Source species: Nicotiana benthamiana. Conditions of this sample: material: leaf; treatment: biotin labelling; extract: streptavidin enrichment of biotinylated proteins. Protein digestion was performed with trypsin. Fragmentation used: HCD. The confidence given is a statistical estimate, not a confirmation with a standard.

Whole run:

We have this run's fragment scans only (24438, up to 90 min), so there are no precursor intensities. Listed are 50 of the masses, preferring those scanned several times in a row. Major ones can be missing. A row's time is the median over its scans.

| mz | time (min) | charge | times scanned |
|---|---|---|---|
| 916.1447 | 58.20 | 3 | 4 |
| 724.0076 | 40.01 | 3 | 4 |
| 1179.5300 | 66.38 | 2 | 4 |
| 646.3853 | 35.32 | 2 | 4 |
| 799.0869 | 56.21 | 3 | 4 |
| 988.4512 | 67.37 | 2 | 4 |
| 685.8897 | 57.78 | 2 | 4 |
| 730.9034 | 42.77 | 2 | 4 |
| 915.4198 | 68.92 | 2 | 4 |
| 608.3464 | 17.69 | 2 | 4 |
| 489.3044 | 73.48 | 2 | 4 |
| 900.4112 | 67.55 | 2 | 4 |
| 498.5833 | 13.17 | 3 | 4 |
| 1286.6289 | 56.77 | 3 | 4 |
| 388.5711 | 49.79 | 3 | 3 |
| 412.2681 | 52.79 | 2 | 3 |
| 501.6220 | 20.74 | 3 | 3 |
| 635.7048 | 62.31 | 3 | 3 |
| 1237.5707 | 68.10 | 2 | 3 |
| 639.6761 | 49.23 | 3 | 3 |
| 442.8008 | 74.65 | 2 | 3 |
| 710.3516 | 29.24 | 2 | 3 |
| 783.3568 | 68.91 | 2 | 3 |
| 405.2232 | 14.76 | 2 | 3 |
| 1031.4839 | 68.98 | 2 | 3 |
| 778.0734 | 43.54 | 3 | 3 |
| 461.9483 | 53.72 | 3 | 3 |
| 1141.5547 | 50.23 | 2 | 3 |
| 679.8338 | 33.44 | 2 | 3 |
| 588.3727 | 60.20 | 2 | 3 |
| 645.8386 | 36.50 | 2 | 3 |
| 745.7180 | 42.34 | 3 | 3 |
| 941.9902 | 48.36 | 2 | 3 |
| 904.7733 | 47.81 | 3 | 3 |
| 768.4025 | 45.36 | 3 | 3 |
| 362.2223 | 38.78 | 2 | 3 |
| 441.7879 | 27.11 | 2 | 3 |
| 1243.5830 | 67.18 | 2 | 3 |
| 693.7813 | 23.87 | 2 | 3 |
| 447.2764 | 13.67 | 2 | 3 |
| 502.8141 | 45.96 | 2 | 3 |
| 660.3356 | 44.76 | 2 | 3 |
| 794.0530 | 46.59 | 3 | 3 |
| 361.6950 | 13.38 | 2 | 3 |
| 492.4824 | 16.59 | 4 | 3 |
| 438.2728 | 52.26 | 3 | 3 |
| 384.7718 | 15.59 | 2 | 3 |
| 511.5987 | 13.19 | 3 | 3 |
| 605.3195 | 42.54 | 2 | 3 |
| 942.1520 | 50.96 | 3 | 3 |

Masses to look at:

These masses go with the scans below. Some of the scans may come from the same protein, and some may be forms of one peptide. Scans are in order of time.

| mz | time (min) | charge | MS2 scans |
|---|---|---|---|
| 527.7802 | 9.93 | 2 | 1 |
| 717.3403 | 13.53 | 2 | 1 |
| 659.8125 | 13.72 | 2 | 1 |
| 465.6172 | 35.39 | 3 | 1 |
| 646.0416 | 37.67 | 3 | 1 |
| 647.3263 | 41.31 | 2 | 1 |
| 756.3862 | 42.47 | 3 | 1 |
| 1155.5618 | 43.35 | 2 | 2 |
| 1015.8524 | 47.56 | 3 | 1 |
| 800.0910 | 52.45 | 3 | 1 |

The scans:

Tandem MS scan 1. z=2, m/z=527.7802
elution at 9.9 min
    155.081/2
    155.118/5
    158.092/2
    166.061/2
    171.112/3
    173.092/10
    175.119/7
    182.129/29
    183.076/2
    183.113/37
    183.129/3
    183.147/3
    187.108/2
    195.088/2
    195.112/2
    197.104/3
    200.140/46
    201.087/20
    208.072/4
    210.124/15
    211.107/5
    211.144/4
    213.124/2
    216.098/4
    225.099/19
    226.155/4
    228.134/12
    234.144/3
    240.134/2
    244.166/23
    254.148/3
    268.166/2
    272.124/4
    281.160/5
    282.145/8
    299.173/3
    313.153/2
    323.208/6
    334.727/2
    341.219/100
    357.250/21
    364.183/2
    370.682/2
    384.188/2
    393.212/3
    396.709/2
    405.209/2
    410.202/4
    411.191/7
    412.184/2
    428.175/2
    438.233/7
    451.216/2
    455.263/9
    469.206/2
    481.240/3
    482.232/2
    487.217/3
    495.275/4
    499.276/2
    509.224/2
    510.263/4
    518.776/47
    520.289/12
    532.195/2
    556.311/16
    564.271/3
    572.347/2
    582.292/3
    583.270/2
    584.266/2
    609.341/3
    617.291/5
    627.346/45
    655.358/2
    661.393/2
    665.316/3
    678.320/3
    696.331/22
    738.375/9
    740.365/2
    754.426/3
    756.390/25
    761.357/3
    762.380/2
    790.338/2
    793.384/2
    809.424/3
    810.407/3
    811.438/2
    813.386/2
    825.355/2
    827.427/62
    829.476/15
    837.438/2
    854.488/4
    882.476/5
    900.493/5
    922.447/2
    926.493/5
Ion assignments: 244.17 = y2 +PK, 341.22 = y3 +P, 455.26 = y4 +N, 556.31 = y5 +T, 627.35 = y6 +A, 756.39 = y7 +E, 827.43 = y8 +A, 926.49 = y9 +V, 228.13 = b2 +QV, 299.17 = b3 +A, 226.16 = y2-H2O, 323.21 = y3-H2O, 438.23 = y4-NH3, 609.34 = y6-H2O, 738.38 = y7-H2O, 809.42 = y8-H2O, 810.41 = y8-NH3, 405.21 = y8-H2O^2, 210.12 = b2-H2O, 211.11 = b2-NH3, 281.16 = b3-H2O, 282.15 = b3-NH3, 410.20 = b4-H2O, 411.19 = b4-NH3, 481.24 = b5-H2O, 582.29 = b6-H2O, 583.27 = b6-NH3, 696.33 = b7-H2O, 793.38 = b8-H2O, 200.14 = a2, 518.78 = p-H2O^2, 155.08 = internal-AT-H2O, 171.11 = internal-VA, 173.09 = internal-AT, 183.08 = internal-AE-H2O, 195.11 = internal-PP, 201.09 = internal-AE, 216.10 = internal-TN, 272.12 = internal-AEA, 313.15 = internal-TNP, 384.19 = internal-ATNP
Assignment: QVAEATNPPK (0.99)
Protein: Probable ADP-ribosylation factor GTPase-activating protein AGD5 (LOC104211011, A0A1U7UZY7, Nicotiana sylvestris)

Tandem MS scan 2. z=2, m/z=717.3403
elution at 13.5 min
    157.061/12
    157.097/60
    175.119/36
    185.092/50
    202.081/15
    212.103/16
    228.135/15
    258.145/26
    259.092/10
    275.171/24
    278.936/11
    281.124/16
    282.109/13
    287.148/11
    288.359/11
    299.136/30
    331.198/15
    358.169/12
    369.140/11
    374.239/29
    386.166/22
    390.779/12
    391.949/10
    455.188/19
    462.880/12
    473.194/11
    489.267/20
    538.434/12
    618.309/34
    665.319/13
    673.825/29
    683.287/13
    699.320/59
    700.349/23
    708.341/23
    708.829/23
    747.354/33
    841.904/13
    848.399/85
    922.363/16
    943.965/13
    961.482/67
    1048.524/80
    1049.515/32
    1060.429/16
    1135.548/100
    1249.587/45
Ion assignments: 275.17 = y2 +QK, 374.24 = y3 +V, 489.27 = y4 +D, 618.31 = y5 +E, 747.35 = y6 +E, 848.40 = y7 +T, 961.48 = y8 +L, 1048.52 = y9 +S, 1135.55 = y10 +S, 1249.59 = y11 +N, 673.83 = y12^2 +P, 185.09 = b2 +SP, 299.14 = b3 +N, 386.17 = b4 +S, 473.19 = b5 +S, 258.15 = y2-NH3, 281.12 = b3-H2O, 282.11 = b3-NH3, 369.14 = b4-NH3, 455.19 = b5-H2O, 157.10 = a2, 358.17 = a4, 708.34 = p-H2O^2, 708.83 = p-NH3^2, 202.08 = internal-NS, 212.10 = internal-PN, 228.14 = internal-VQ, 259.09 = internal-EE
Assignment: SPNSSLTEEDVQK (0.99)
Protein: 4-coumarate--CoA ligase-like 7 (LOC104234871, A0A1U7XIM3, Nicotiana sylvestris)

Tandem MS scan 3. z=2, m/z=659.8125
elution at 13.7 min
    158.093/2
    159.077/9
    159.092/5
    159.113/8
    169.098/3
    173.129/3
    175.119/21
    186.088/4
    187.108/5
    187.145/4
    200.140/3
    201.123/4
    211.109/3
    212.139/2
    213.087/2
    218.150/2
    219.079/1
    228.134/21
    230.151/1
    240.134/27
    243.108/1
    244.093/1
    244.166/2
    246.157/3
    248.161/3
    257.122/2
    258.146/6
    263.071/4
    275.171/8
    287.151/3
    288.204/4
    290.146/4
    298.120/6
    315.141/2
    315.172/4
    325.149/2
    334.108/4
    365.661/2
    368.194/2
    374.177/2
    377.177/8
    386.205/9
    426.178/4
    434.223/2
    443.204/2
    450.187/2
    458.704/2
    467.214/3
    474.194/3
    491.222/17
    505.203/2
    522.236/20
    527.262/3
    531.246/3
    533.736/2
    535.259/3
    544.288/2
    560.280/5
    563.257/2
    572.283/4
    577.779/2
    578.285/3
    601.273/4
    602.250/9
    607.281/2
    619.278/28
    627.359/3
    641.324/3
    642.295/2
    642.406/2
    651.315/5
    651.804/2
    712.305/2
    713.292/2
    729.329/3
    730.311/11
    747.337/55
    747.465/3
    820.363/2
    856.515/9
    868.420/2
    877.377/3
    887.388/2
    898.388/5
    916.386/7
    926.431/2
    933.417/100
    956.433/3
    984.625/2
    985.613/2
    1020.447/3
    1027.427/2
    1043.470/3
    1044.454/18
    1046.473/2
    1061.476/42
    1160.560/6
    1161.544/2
Ion assignments: 175.12 = y1 +R, 290.15 = y2 +D, 377.18 = y3 +S, 491.22 = y4 +N, 619.28 = y5 +Q, 747.34 = y6 +Q, 374.18 = y6^2, 933.42 = y7 +W, 467.21 = y7^2, 1061.48 = y8 +Q, 531.25 = y8^2, 159.08 = b2 +AS, 258.15 = b3 +V, 386.21 = b4 +Q, 572.28 = b5 +W, 158.09 = y1-NH3, 474.19 = y4-NH3, 601.27 = y5-H2O, 602.25 = y5-NH3, 729.33 = y6-H2O, 730.31 = y6-NH3, 365.66 = y6-NH3^2, 916.39 = y7-NH3, 458.70 = y7-NH3^2, 1043.47 = y8-H2O, 1044.45 = y8-NH3, 522.24 = y8-H2O^2, 240.13 = b3-H2O, 368.19 = b4-H2O, 230.15 = a3, 544.29 = a5, 159.11 = internal-SV-CO, 169.10 = internal-SV-H2O, 187.11 = internal-SV, 200.14 = internal-VQ-CO, 228.13 = internal-VQ, 243.11 = internal-QN, 257.12 = internal-QQ, 443.20 = internal-QWQ, 159.09 = imm(W)
Assignment: ASVQWQQNSDR (0.99)
Protein: Probable ADP-ribosylation factor GTPase-activating protein AGD5 (LOC104211011, A0A1U7UZY7, Nicotiana sylvestris)

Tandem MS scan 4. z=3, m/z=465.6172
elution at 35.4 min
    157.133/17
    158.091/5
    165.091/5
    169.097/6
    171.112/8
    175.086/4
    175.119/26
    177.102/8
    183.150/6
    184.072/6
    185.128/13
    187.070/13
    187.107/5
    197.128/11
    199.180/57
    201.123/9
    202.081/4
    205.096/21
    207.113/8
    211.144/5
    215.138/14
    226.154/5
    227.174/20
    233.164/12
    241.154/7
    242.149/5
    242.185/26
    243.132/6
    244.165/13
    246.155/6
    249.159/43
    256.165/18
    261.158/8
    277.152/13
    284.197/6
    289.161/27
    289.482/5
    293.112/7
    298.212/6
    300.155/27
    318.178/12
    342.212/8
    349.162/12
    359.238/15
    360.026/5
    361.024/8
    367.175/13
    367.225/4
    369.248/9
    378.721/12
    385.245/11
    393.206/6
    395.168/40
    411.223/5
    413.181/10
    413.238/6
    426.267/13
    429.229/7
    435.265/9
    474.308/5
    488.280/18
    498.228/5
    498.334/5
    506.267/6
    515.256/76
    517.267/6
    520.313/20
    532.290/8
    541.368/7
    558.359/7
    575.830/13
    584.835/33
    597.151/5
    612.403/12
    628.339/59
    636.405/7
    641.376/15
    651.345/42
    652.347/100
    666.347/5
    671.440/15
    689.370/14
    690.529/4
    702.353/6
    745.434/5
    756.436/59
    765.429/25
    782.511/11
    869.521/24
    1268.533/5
Ion assignments: 175.12 = y1 +R, 289.16 = y2 +N, 515.26 = y4 +PE, 628.34 = y5 +L, 756.44 = y6 +K, 378.72 = y6^2, 869.52 = y7 +L, 435.27 = y7^2, 520.31 = y9^2 +GL, 584.84 = y10^2 +E, 641.38 = y11^2 +L, 227.17 = b2 +IL, 413.24 = b4 +EG, 158.09 = y1-NH3, 498.23 = y4-NH3, 575.83 = y10-H2O^2, 199.18 = a2, 385.25 = a4, 284.20 = internal-GLL, 300.16 = internal-LEG
Assignment: ILEGLLKLPENR (0.99)
Protein: Probable ADP-ribosylation factor GTPase-activating protein AGD5 (LOC104211011, A0A1U7UZY7, Nicotiana sylvestris)
Apparently also in the isolation window: FGLALALKP (2+, m/z 465.29): 205.10 = b2, 244.17 = y2, 318.18 = b3, 541.37 = y5, 612.40 = y6, 782.51 = y8

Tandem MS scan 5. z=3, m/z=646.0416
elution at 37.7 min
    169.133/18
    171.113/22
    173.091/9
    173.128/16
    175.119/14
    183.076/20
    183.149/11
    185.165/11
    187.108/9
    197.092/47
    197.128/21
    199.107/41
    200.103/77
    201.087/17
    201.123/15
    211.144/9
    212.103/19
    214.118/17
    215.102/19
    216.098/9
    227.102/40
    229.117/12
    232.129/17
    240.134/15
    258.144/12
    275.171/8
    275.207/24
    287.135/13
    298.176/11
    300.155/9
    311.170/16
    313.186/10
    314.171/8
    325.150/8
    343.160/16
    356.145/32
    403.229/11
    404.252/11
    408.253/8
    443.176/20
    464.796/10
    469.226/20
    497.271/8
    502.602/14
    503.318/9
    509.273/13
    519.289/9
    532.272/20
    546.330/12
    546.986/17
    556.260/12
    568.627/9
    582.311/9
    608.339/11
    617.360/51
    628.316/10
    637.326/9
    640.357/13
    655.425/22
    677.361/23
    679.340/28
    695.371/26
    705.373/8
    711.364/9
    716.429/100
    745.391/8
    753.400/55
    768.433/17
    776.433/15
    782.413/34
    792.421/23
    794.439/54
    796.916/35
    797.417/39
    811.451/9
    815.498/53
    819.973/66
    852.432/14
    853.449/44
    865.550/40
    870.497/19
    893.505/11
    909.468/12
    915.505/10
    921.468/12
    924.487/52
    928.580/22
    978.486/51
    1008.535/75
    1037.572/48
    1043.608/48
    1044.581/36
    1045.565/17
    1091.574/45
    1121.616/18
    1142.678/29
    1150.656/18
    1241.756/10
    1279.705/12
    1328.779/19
Ion assignments: 275.21 = y2 +KK, 404.25 = y3 +E, 503.32 = y4 +V, 617.36 = y5 +N, 716.43 = y6 +V, 815.50 = y7 +V, 408.25 = y7^2, 928.58 = y8 +L, 464.80 = y8^2, 1043.61 = y9 +D, 1142.68 = y10 +V, 1328.78 = y12 +SV, 819.97 = y15^2 +PNV, 546.99 = y15^3, 870.50 = y16^2 +T, 197.13 = b2 +VP, 298.18 = b3 +T, 509.27 = b5 +PN, 608.34 = b6 +V, 695.37 = b7 +S, 794.44 = b8 +V, 893.51 = b9 +V, 1008.54 = b10 +D, 1121.62 = b11 +L, 677.36 = b7-H2O, 776.43 = b8-H2O, 169.13 = a2, 311.17 = internal-PNV, 314.17 = internal-VVD, 325.15 = internal-NVE-H2O, 343.16 = internal-NVE, 497.27 = internal-PNVSV
Assignment: VPTPNVSVVDLVVNVEKK (0.95)
Protein: Glyceraldehyde-3-phosphate dehydrogenase (LOC107796678, A0A1S4AE99, Nicotiana tabacum)
Apparently also in the isolation window: AQLGEIFELDR (2+, m/z 645.84): 175.12 = y1, 200.10 = b2, 313.19 = b3, 403.23 = y3, 532.27 = y4, 679.34 = y5, 792.42 = y6, 921.47 = y7, 978.49 = y8, 1091.57 = y9

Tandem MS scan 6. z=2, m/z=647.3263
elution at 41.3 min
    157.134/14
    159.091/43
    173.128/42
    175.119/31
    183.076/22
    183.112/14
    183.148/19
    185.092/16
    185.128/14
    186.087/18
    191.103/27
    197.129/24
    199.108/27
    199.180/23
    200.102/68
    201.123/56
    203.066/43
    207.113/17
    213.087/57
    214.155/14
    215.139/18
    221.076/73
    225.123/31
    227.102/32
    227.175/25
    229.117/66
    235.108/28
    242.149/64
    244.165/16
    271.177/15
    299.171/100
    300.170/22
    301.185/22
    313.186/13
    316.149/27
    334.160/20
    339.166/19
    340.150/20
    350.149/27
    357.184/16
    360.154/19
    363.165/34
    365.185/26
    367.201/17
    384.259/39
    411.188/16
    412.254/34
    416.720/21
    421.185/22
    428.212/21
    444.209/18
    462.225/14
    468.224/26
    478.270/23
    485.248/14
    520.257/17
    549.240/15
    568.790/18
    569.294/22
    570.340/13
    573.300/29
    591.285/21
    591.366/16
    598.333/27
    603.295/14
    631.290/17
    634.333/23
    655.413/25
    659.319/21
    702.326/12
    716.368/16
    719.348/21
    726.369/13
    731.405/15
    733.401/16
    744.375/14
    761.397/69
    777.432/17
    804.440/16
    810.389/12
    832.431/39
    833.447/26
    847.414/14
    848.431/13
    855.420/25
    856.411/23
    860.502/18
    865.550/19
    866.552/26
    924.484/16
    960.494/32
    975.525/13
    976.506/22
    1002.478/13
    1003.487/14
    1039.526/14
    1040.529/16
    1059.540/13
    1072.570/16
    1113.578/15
Ion assignments: 221.08 = y2 +DS, 334.16 = y3 +L, 242.15 = b2 +IQ, 299.17 = b3 +G, 412.25 = b4 +I, 598.33 = b5 +W, 761.40 = b6 +Y, 832.43 = b7 +A, 960.49 = b8 +Q, 203.07 = y2-H2O, 316.15 = y3-H2O, 444.21 = y4-H2O, 225.12 = b2-NH3, 744.38 = b6-NH3, 214.16 = a2, 271.18 = a3, 384.26 = a4, 570.34 = a5, 733.40 = a6, 804.44 = a7, 313.19 = internal-AQL, 363.17 = internal-YAQ, 421.19 = internal-WYA, 428.21 = internal-AQLD, 485.25 = internal-QGIW, 520.26 = internal-GIWY, 549.24 = internal-WYAQ, 159.09 = imm(W)
Assignment: IQGIWYAQLDS (0.99)
Protein: Oxygen-evolving enhancer protein 1, chloroplastic (psbO4, I0B7J4, Nicotiana benthamiana)

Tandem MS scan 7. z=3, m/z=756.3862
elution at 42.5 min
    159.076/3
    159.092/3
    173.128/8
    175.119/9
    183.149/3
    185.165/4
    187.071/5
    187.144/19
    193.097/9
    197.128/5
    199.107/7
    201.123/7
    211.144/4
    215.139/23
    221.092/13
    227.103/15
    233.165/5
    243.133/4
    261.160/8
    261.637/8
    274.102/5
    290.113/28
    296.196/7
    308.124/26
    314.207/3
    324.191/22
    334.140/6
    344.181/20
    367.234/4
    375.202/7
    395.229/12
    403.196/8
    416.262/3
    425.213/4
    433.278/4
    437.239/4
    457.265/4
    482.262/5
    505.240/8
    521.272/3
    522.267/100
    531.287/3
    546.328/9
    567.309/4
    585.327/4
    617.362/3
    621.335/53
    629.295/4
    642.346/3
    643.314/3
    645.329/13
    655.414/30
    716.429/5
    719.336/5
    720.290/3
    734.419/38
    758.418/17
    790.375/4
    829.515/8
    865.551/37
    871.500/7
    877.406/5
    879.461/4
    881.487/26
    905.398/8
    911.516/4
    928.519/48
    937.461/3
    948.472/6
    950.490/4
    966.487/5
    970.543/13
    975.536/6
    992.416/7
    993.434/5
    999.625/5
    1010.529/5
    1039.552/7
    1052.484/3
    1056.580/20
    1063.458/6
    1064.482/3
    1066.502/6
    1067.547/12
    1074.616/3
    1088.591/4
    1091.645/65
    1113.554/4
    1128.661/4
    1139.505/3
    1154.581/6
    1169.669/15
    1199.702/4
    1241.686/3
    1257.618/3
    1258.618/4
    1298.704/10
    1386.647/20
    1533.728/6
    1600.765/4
Ion assignments: 175.12 = y1 +R, 425.21 = y3 +SY, 522.27 = y4 +P, 261.64 = y4^2, 621.34 = y5 +V, 734.42 = y6 +L, 881.49 = y7 +F, 1010.53 = y8 +E, 1067.55 = y9 +G, 1154.58 = y10 +S, 1600.77 = y14, 324.19 = b3 +(pyro)-QLV, 395.23 = b4 +A, 482.26 = b5 +S, 879.46 = b9, 966.49 = b10 +S, 1113.55 = b11 +F, 1257.62 = b13 +SG, 1386.65 = b14 +E, 1533.73 = b15 +F, 505.24 = y4-NH3, 521.27 = b6-H2O, 948.47 = b10-H2O, 197.13 = a2, 296.20 = a3, 367.23 = a4, 274.10 = internal-SGE, 334.14 = internal-GEF, 1258.62 = b13+i
Assignment: (pyro)-QLVASGKPDSFSGEFLVPSYR (0.99)
Protein: Oxygen-evolving enhancer protein 1, chloroplastic (psbO4, I0B7J4, Nicotiana benthamiana)

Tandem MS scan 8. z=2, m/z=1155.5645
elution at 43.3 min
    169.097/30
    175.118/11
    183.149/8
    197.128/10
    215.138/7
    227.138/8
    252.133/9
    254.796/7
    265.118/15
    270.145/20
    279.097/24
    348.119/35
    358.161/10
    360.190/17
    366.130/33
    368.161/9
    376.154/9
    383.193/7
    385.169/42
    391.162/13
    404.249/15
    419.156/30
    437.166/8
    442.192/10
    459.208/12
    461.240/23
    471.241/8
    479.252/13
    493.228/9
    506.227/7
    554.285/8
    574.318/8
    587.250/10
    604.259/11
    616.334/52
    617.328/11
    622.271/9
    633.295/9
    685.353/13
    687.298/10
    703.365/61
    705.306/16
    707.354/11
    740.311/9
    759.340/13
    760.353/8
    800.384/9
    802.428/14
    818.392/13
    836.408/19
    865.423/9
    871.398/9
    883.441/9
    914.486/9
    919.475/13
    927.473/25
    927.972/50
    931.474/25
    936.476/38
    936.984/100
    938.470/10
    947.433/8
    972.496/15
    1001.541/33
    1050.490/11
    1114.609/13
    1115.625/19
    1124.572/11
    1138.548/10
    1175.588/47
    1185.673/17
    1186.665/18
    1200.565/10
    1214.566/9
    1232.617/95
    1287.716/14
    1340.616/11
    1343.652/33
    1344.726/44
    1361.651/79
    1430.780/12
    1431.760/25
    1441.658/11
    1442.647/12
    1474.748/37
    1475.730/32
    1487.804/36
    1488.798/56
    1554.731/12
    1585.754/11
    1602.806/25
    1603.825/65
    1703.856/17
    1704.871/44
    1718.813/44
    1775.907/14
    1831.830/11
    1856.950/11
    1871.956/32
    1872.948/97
Ion assignments: 404.25 = y4, 616.33 = y6 +PD, 703.37 = y7 +S, 802.43 = y8 +V, 931.47 = y9 +E, 1175.59 = y11 +PF, 1361.65 = y13 +EG, 1474.75 = y14 +I, 1718.81 = y16 +DE, 215.14 = b2 +LT, 479.25 = b4 +YT, 707.35 = b6 +LD, 836.41 = b7 +E, 1232.62 = b11, 685.35 = y7-H2O, 1343.65 = y13-H2O, 1585.75 = y15-H2O, 197.13 = b2-H2O, 360.19 = b3-H2O, 461.24 = b4-H2O, 574.32 = b5-H2O, 818.39 = b7-H2O, 358.16 = internal-LDE, 459.21 = internal-TLDE, 493.23 = internal-YTLD
Assignment: LTYTLDEIEGPFEVSPDGTVK (0.90)
Protein: Oxygen-evolving enhancer protein 1, chloroplastic (psbO4, I0B7J4, Nicotiana benthamiana)

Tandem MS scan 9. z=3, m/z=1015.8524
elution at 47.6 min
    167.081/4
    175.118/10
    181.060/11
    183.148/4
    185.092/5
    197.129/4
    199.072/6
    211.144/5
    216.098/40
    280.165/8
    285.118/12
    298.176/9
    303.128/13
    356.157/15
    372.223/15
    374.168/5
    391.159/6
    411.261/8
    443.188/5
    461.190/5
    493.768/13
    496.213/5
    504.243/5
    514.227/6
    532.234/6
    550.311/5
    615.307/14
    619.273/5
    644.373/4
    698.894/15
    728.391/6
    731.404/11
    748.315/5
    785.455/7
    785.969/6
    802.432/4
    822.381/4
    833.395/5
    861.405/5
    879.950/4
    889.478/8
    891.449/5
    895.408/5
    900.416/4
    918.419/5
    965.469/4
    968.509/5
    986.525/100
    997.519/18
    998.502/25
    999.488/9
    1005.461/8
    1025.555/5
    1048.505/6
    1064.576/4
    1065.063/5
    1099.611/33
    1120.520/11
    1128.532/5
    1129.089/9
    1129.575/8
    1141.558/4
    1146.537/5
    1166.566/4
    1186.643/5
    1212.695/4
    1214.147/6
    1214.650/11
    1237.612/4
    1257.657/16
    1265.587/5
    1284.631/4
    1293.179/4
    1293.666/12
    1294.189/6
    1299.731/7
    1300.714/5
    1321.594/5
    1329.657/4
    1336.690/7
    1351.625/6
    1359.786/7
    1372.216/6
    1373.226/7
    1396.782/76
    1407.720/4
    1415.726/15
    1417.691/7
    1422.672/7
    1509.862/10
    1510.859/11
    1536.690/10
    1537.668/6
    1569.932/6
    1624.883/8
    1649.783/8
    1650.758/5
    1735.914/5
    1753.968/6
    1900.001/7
Ion assignments: 372.22 = y3 +PQK, 644.37 = y6 +SGK, 731.40 = y7 +S, 802.43 = y8 +A, 889.48 = y9 +S, 986.53 = y10 +P, 493.77 = y10^2, 1099.61 = y11 +L, 550.31 = y11^2, 1212.70 = y12 +I, 1299.73 = y13 +S, 1396.78 = y14 +P, 698.89 = y14^2, 1509.86 = y15 +L, 1624.88 = y16 +D, 1900.00 = y18 +FQ, 1064.58 = y20^2 +DL, 1129.09 = y21^2 +E, 1214.15 = y23^2 +GI, 1257.66 = y24^2 +S, 1293.18 = y25^2 +A, 1336.69 = y26^2 +S, 1372.22 = y27^2 +A, 1415.73 = y28^2 +S, 216.10 = b2 +SQ, 303.13 = b3 +S, 374.17 = b4 +A, 532.23 = b6 +SA, 619.27 = b7 +S, 918.42 = b10 +GIE, 1146.54 = b12 +DL, 1536.69 = b15 +FQD, 1649.78 = b16 +L, 968.51 = y10-H2O, 1735.91 = y17-NH3, 199.07 = b2-NH3, 285.12 = b3-H2O, 356.16 = b4-H2O, 443.19 = b5-H2O, 514.23 = b6-H2O, 900.42 = b10-H2O, 1128.53 = b12-H2O, 504.24 = a6, 167.08 = internal-PS-H2O, 183.15 = internal-LP-CO, 185.09 = internal-PS, 211.14 = internal-LP, 280.17 = internal-LPS-H2O, 298.18 = internal-LPS, 391.16 = internal-FQD, 411.26 = internal-LPSI, 1214.65 = y23^2+i, 1510.86 = y15+i
Assignment: SQSASASGIEDLFQDLPSILPSASSGKPQK (0.99)
Protein: Probable ADP-ribosylation factor GTPase-activating protein AGD5 (LOC104211011, A0A1U7UZY7, Nicotiana sylvestris)

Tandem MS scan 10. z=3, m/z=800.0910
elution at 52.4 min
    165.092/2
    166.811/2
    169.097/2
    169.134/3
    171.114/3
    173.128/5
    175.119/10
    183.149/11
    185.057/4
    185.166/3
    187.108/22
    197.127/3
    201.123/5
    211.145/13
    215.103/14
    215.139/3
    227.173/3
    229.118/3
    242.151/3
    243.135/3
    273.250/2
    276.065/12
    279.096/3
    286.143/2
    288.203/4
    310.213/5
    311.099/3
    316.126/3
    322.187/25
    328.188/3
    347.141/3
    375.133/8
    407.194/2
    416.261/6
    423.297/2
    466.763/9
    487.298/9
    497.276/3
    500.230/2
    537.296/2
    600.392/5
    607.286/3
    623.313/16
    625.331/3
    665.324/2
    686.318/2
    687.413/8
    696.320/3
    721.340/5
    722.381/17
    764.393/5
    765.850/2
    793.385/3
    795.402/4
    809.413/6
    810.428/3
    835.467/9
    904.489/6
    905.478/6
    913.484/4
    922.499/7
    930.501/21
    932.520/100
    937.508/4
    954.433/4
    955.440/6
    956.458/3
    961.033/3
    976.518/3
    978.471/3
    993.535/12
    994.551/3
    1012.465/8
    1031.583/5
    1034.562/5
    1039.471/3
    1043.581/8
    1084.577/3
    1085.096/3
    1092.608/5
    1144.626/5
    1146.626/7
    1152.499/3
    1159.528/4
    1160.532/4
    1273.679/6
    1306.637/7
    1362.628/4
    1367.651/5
Ion assignments: 175.12 = y1 +R, 322.19 = y2 +F, 623.31 = y5 +SVD, 722.38 = y6 +V, 835.47 = y7 +L, 932.52 = y8 +P, 466.76 = y8^2, 1031.58 = y9 +V, 1146.63 = y10 +D, 1306.64 = y11 +C(cam), 809.41 = b9, 922.50 = b10 +L, 993.54 = b11 +A, 1092.61 = b12 +V, 1367.65 = b14 +C(cam)D, 904.49 = b10-H2O, 905.48 = b10-NH3, 976.52 = b11-NH3, 169.10 = internal-VS-H2O, 169.13 = internal-VP-CO, 171.11 = internal-GI, 183.15 = internal-PL-CO, 187.11 = internal-VS, 197.13 = internal-VP, 211.15 = internal-PL, 227.17 = internal-IL, 276.07 = internal-C(cam)D, 310.21 = internal-VPL, 375.13 = internal-VC(cam)D
Assignment: AADGPLNGILAVC(cam)DVPLVSVDFR (0.90)
Protein: Glyceraldehyde-3-phosphate dehydrogenase (LOC107796678, A0A1S4AE99, Nicotiana tabacum)
Apparently also in the isolation window: DVLDGSSVGFM(ox)ETLENSLAQLR (3+, m/z 799.73): 215.10 = b2, 288.20 = y2, 328.19 = b3, 416.26 = y3, 487.30 = y4, 687.41 = y6, 930.50 = y8, 1043.58 = y9, 1144.63 = y10, 1273.68 = y11

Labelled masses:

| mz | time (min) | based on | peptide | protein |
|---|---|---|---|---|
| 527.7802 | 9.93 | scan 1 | QVAEATNPPK | Probable ADP-ribosylation factor GTPase-activating protein AGD5 (A0A1U7UZY7) |
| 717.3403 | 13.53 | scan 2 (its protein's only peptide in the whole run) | SPNSSLTEEDVQK | 4-coumarate--CoA ligase-like 7 (A0A1U7XIM3) (rests on one peptide) |
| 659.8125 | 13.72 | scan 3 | ASVQWQQNSDR | Probable ADP-ribosylation factor GTPase-activating protein AGD5 (A0A1U7UZY7) |
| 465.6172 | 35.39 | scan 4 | ILEGLLKLPENR | Probable ADP-ribosylation factor GTPase-activating protein AGD5 (A0A1U7UZY7) |
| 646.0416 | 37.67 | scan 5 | VPTPNVSVVDLVVNVEKK | Glyceraldehyde-3-phosphate dehydrogenase (A0A1S4AE99) |
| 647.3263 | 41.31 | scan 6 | IQGIWYAQLDS | psbO4 |
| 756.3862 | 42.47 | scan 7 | (pyro)-QLVASGKPDSFSGEFLVPSYR | psbO4 |
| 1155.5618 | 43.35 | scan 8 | LTYTLDEIEGPFEVSPDGTVK | psbO4 |
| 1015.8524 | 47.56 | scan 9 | SQSASASGIEDLFQDLPSILPSASSGKPQK | Probable ADP-ribosylation factor GTPase-activating protein AGD5 (A0A1U7UZY7) |
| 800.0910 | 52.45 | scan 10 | AADGPLNGILAVC(cam)DVPLVSVDFR | Glyceraldehyde-3-phosphate dehydrogenase (A0A1S4AE99) |

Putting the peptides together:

- Scans 1, 3, 4 and 9: 4 peptides of Probable ADP-ribosylation factor GTPase-activating protein AGD5 (LOC104211011, A0A1U7UZY7, Nicotiana sylvestris). These scans cover residues 18-29, 140-150, 219-228 and 284-313 of its 474 residues.
- Scans 5 and 10: 2 peptides of Glyceraldehyde-3-phosphate dehydrogenase (LOC107796678, A0A1S4AE99, Nicotiana tabacum). These scans cover residues 319-336 and 350-372 of its 449 residues.
- Scans 6, 7 and 8: 3 peptides of Oxygen-evolving enhancer protein 1, chloroplastic (psbO4, I0B7J4, Nicotiana benthamiana). These scans cover residues 167-187, 217-237 and 323-333 of its 333 residues.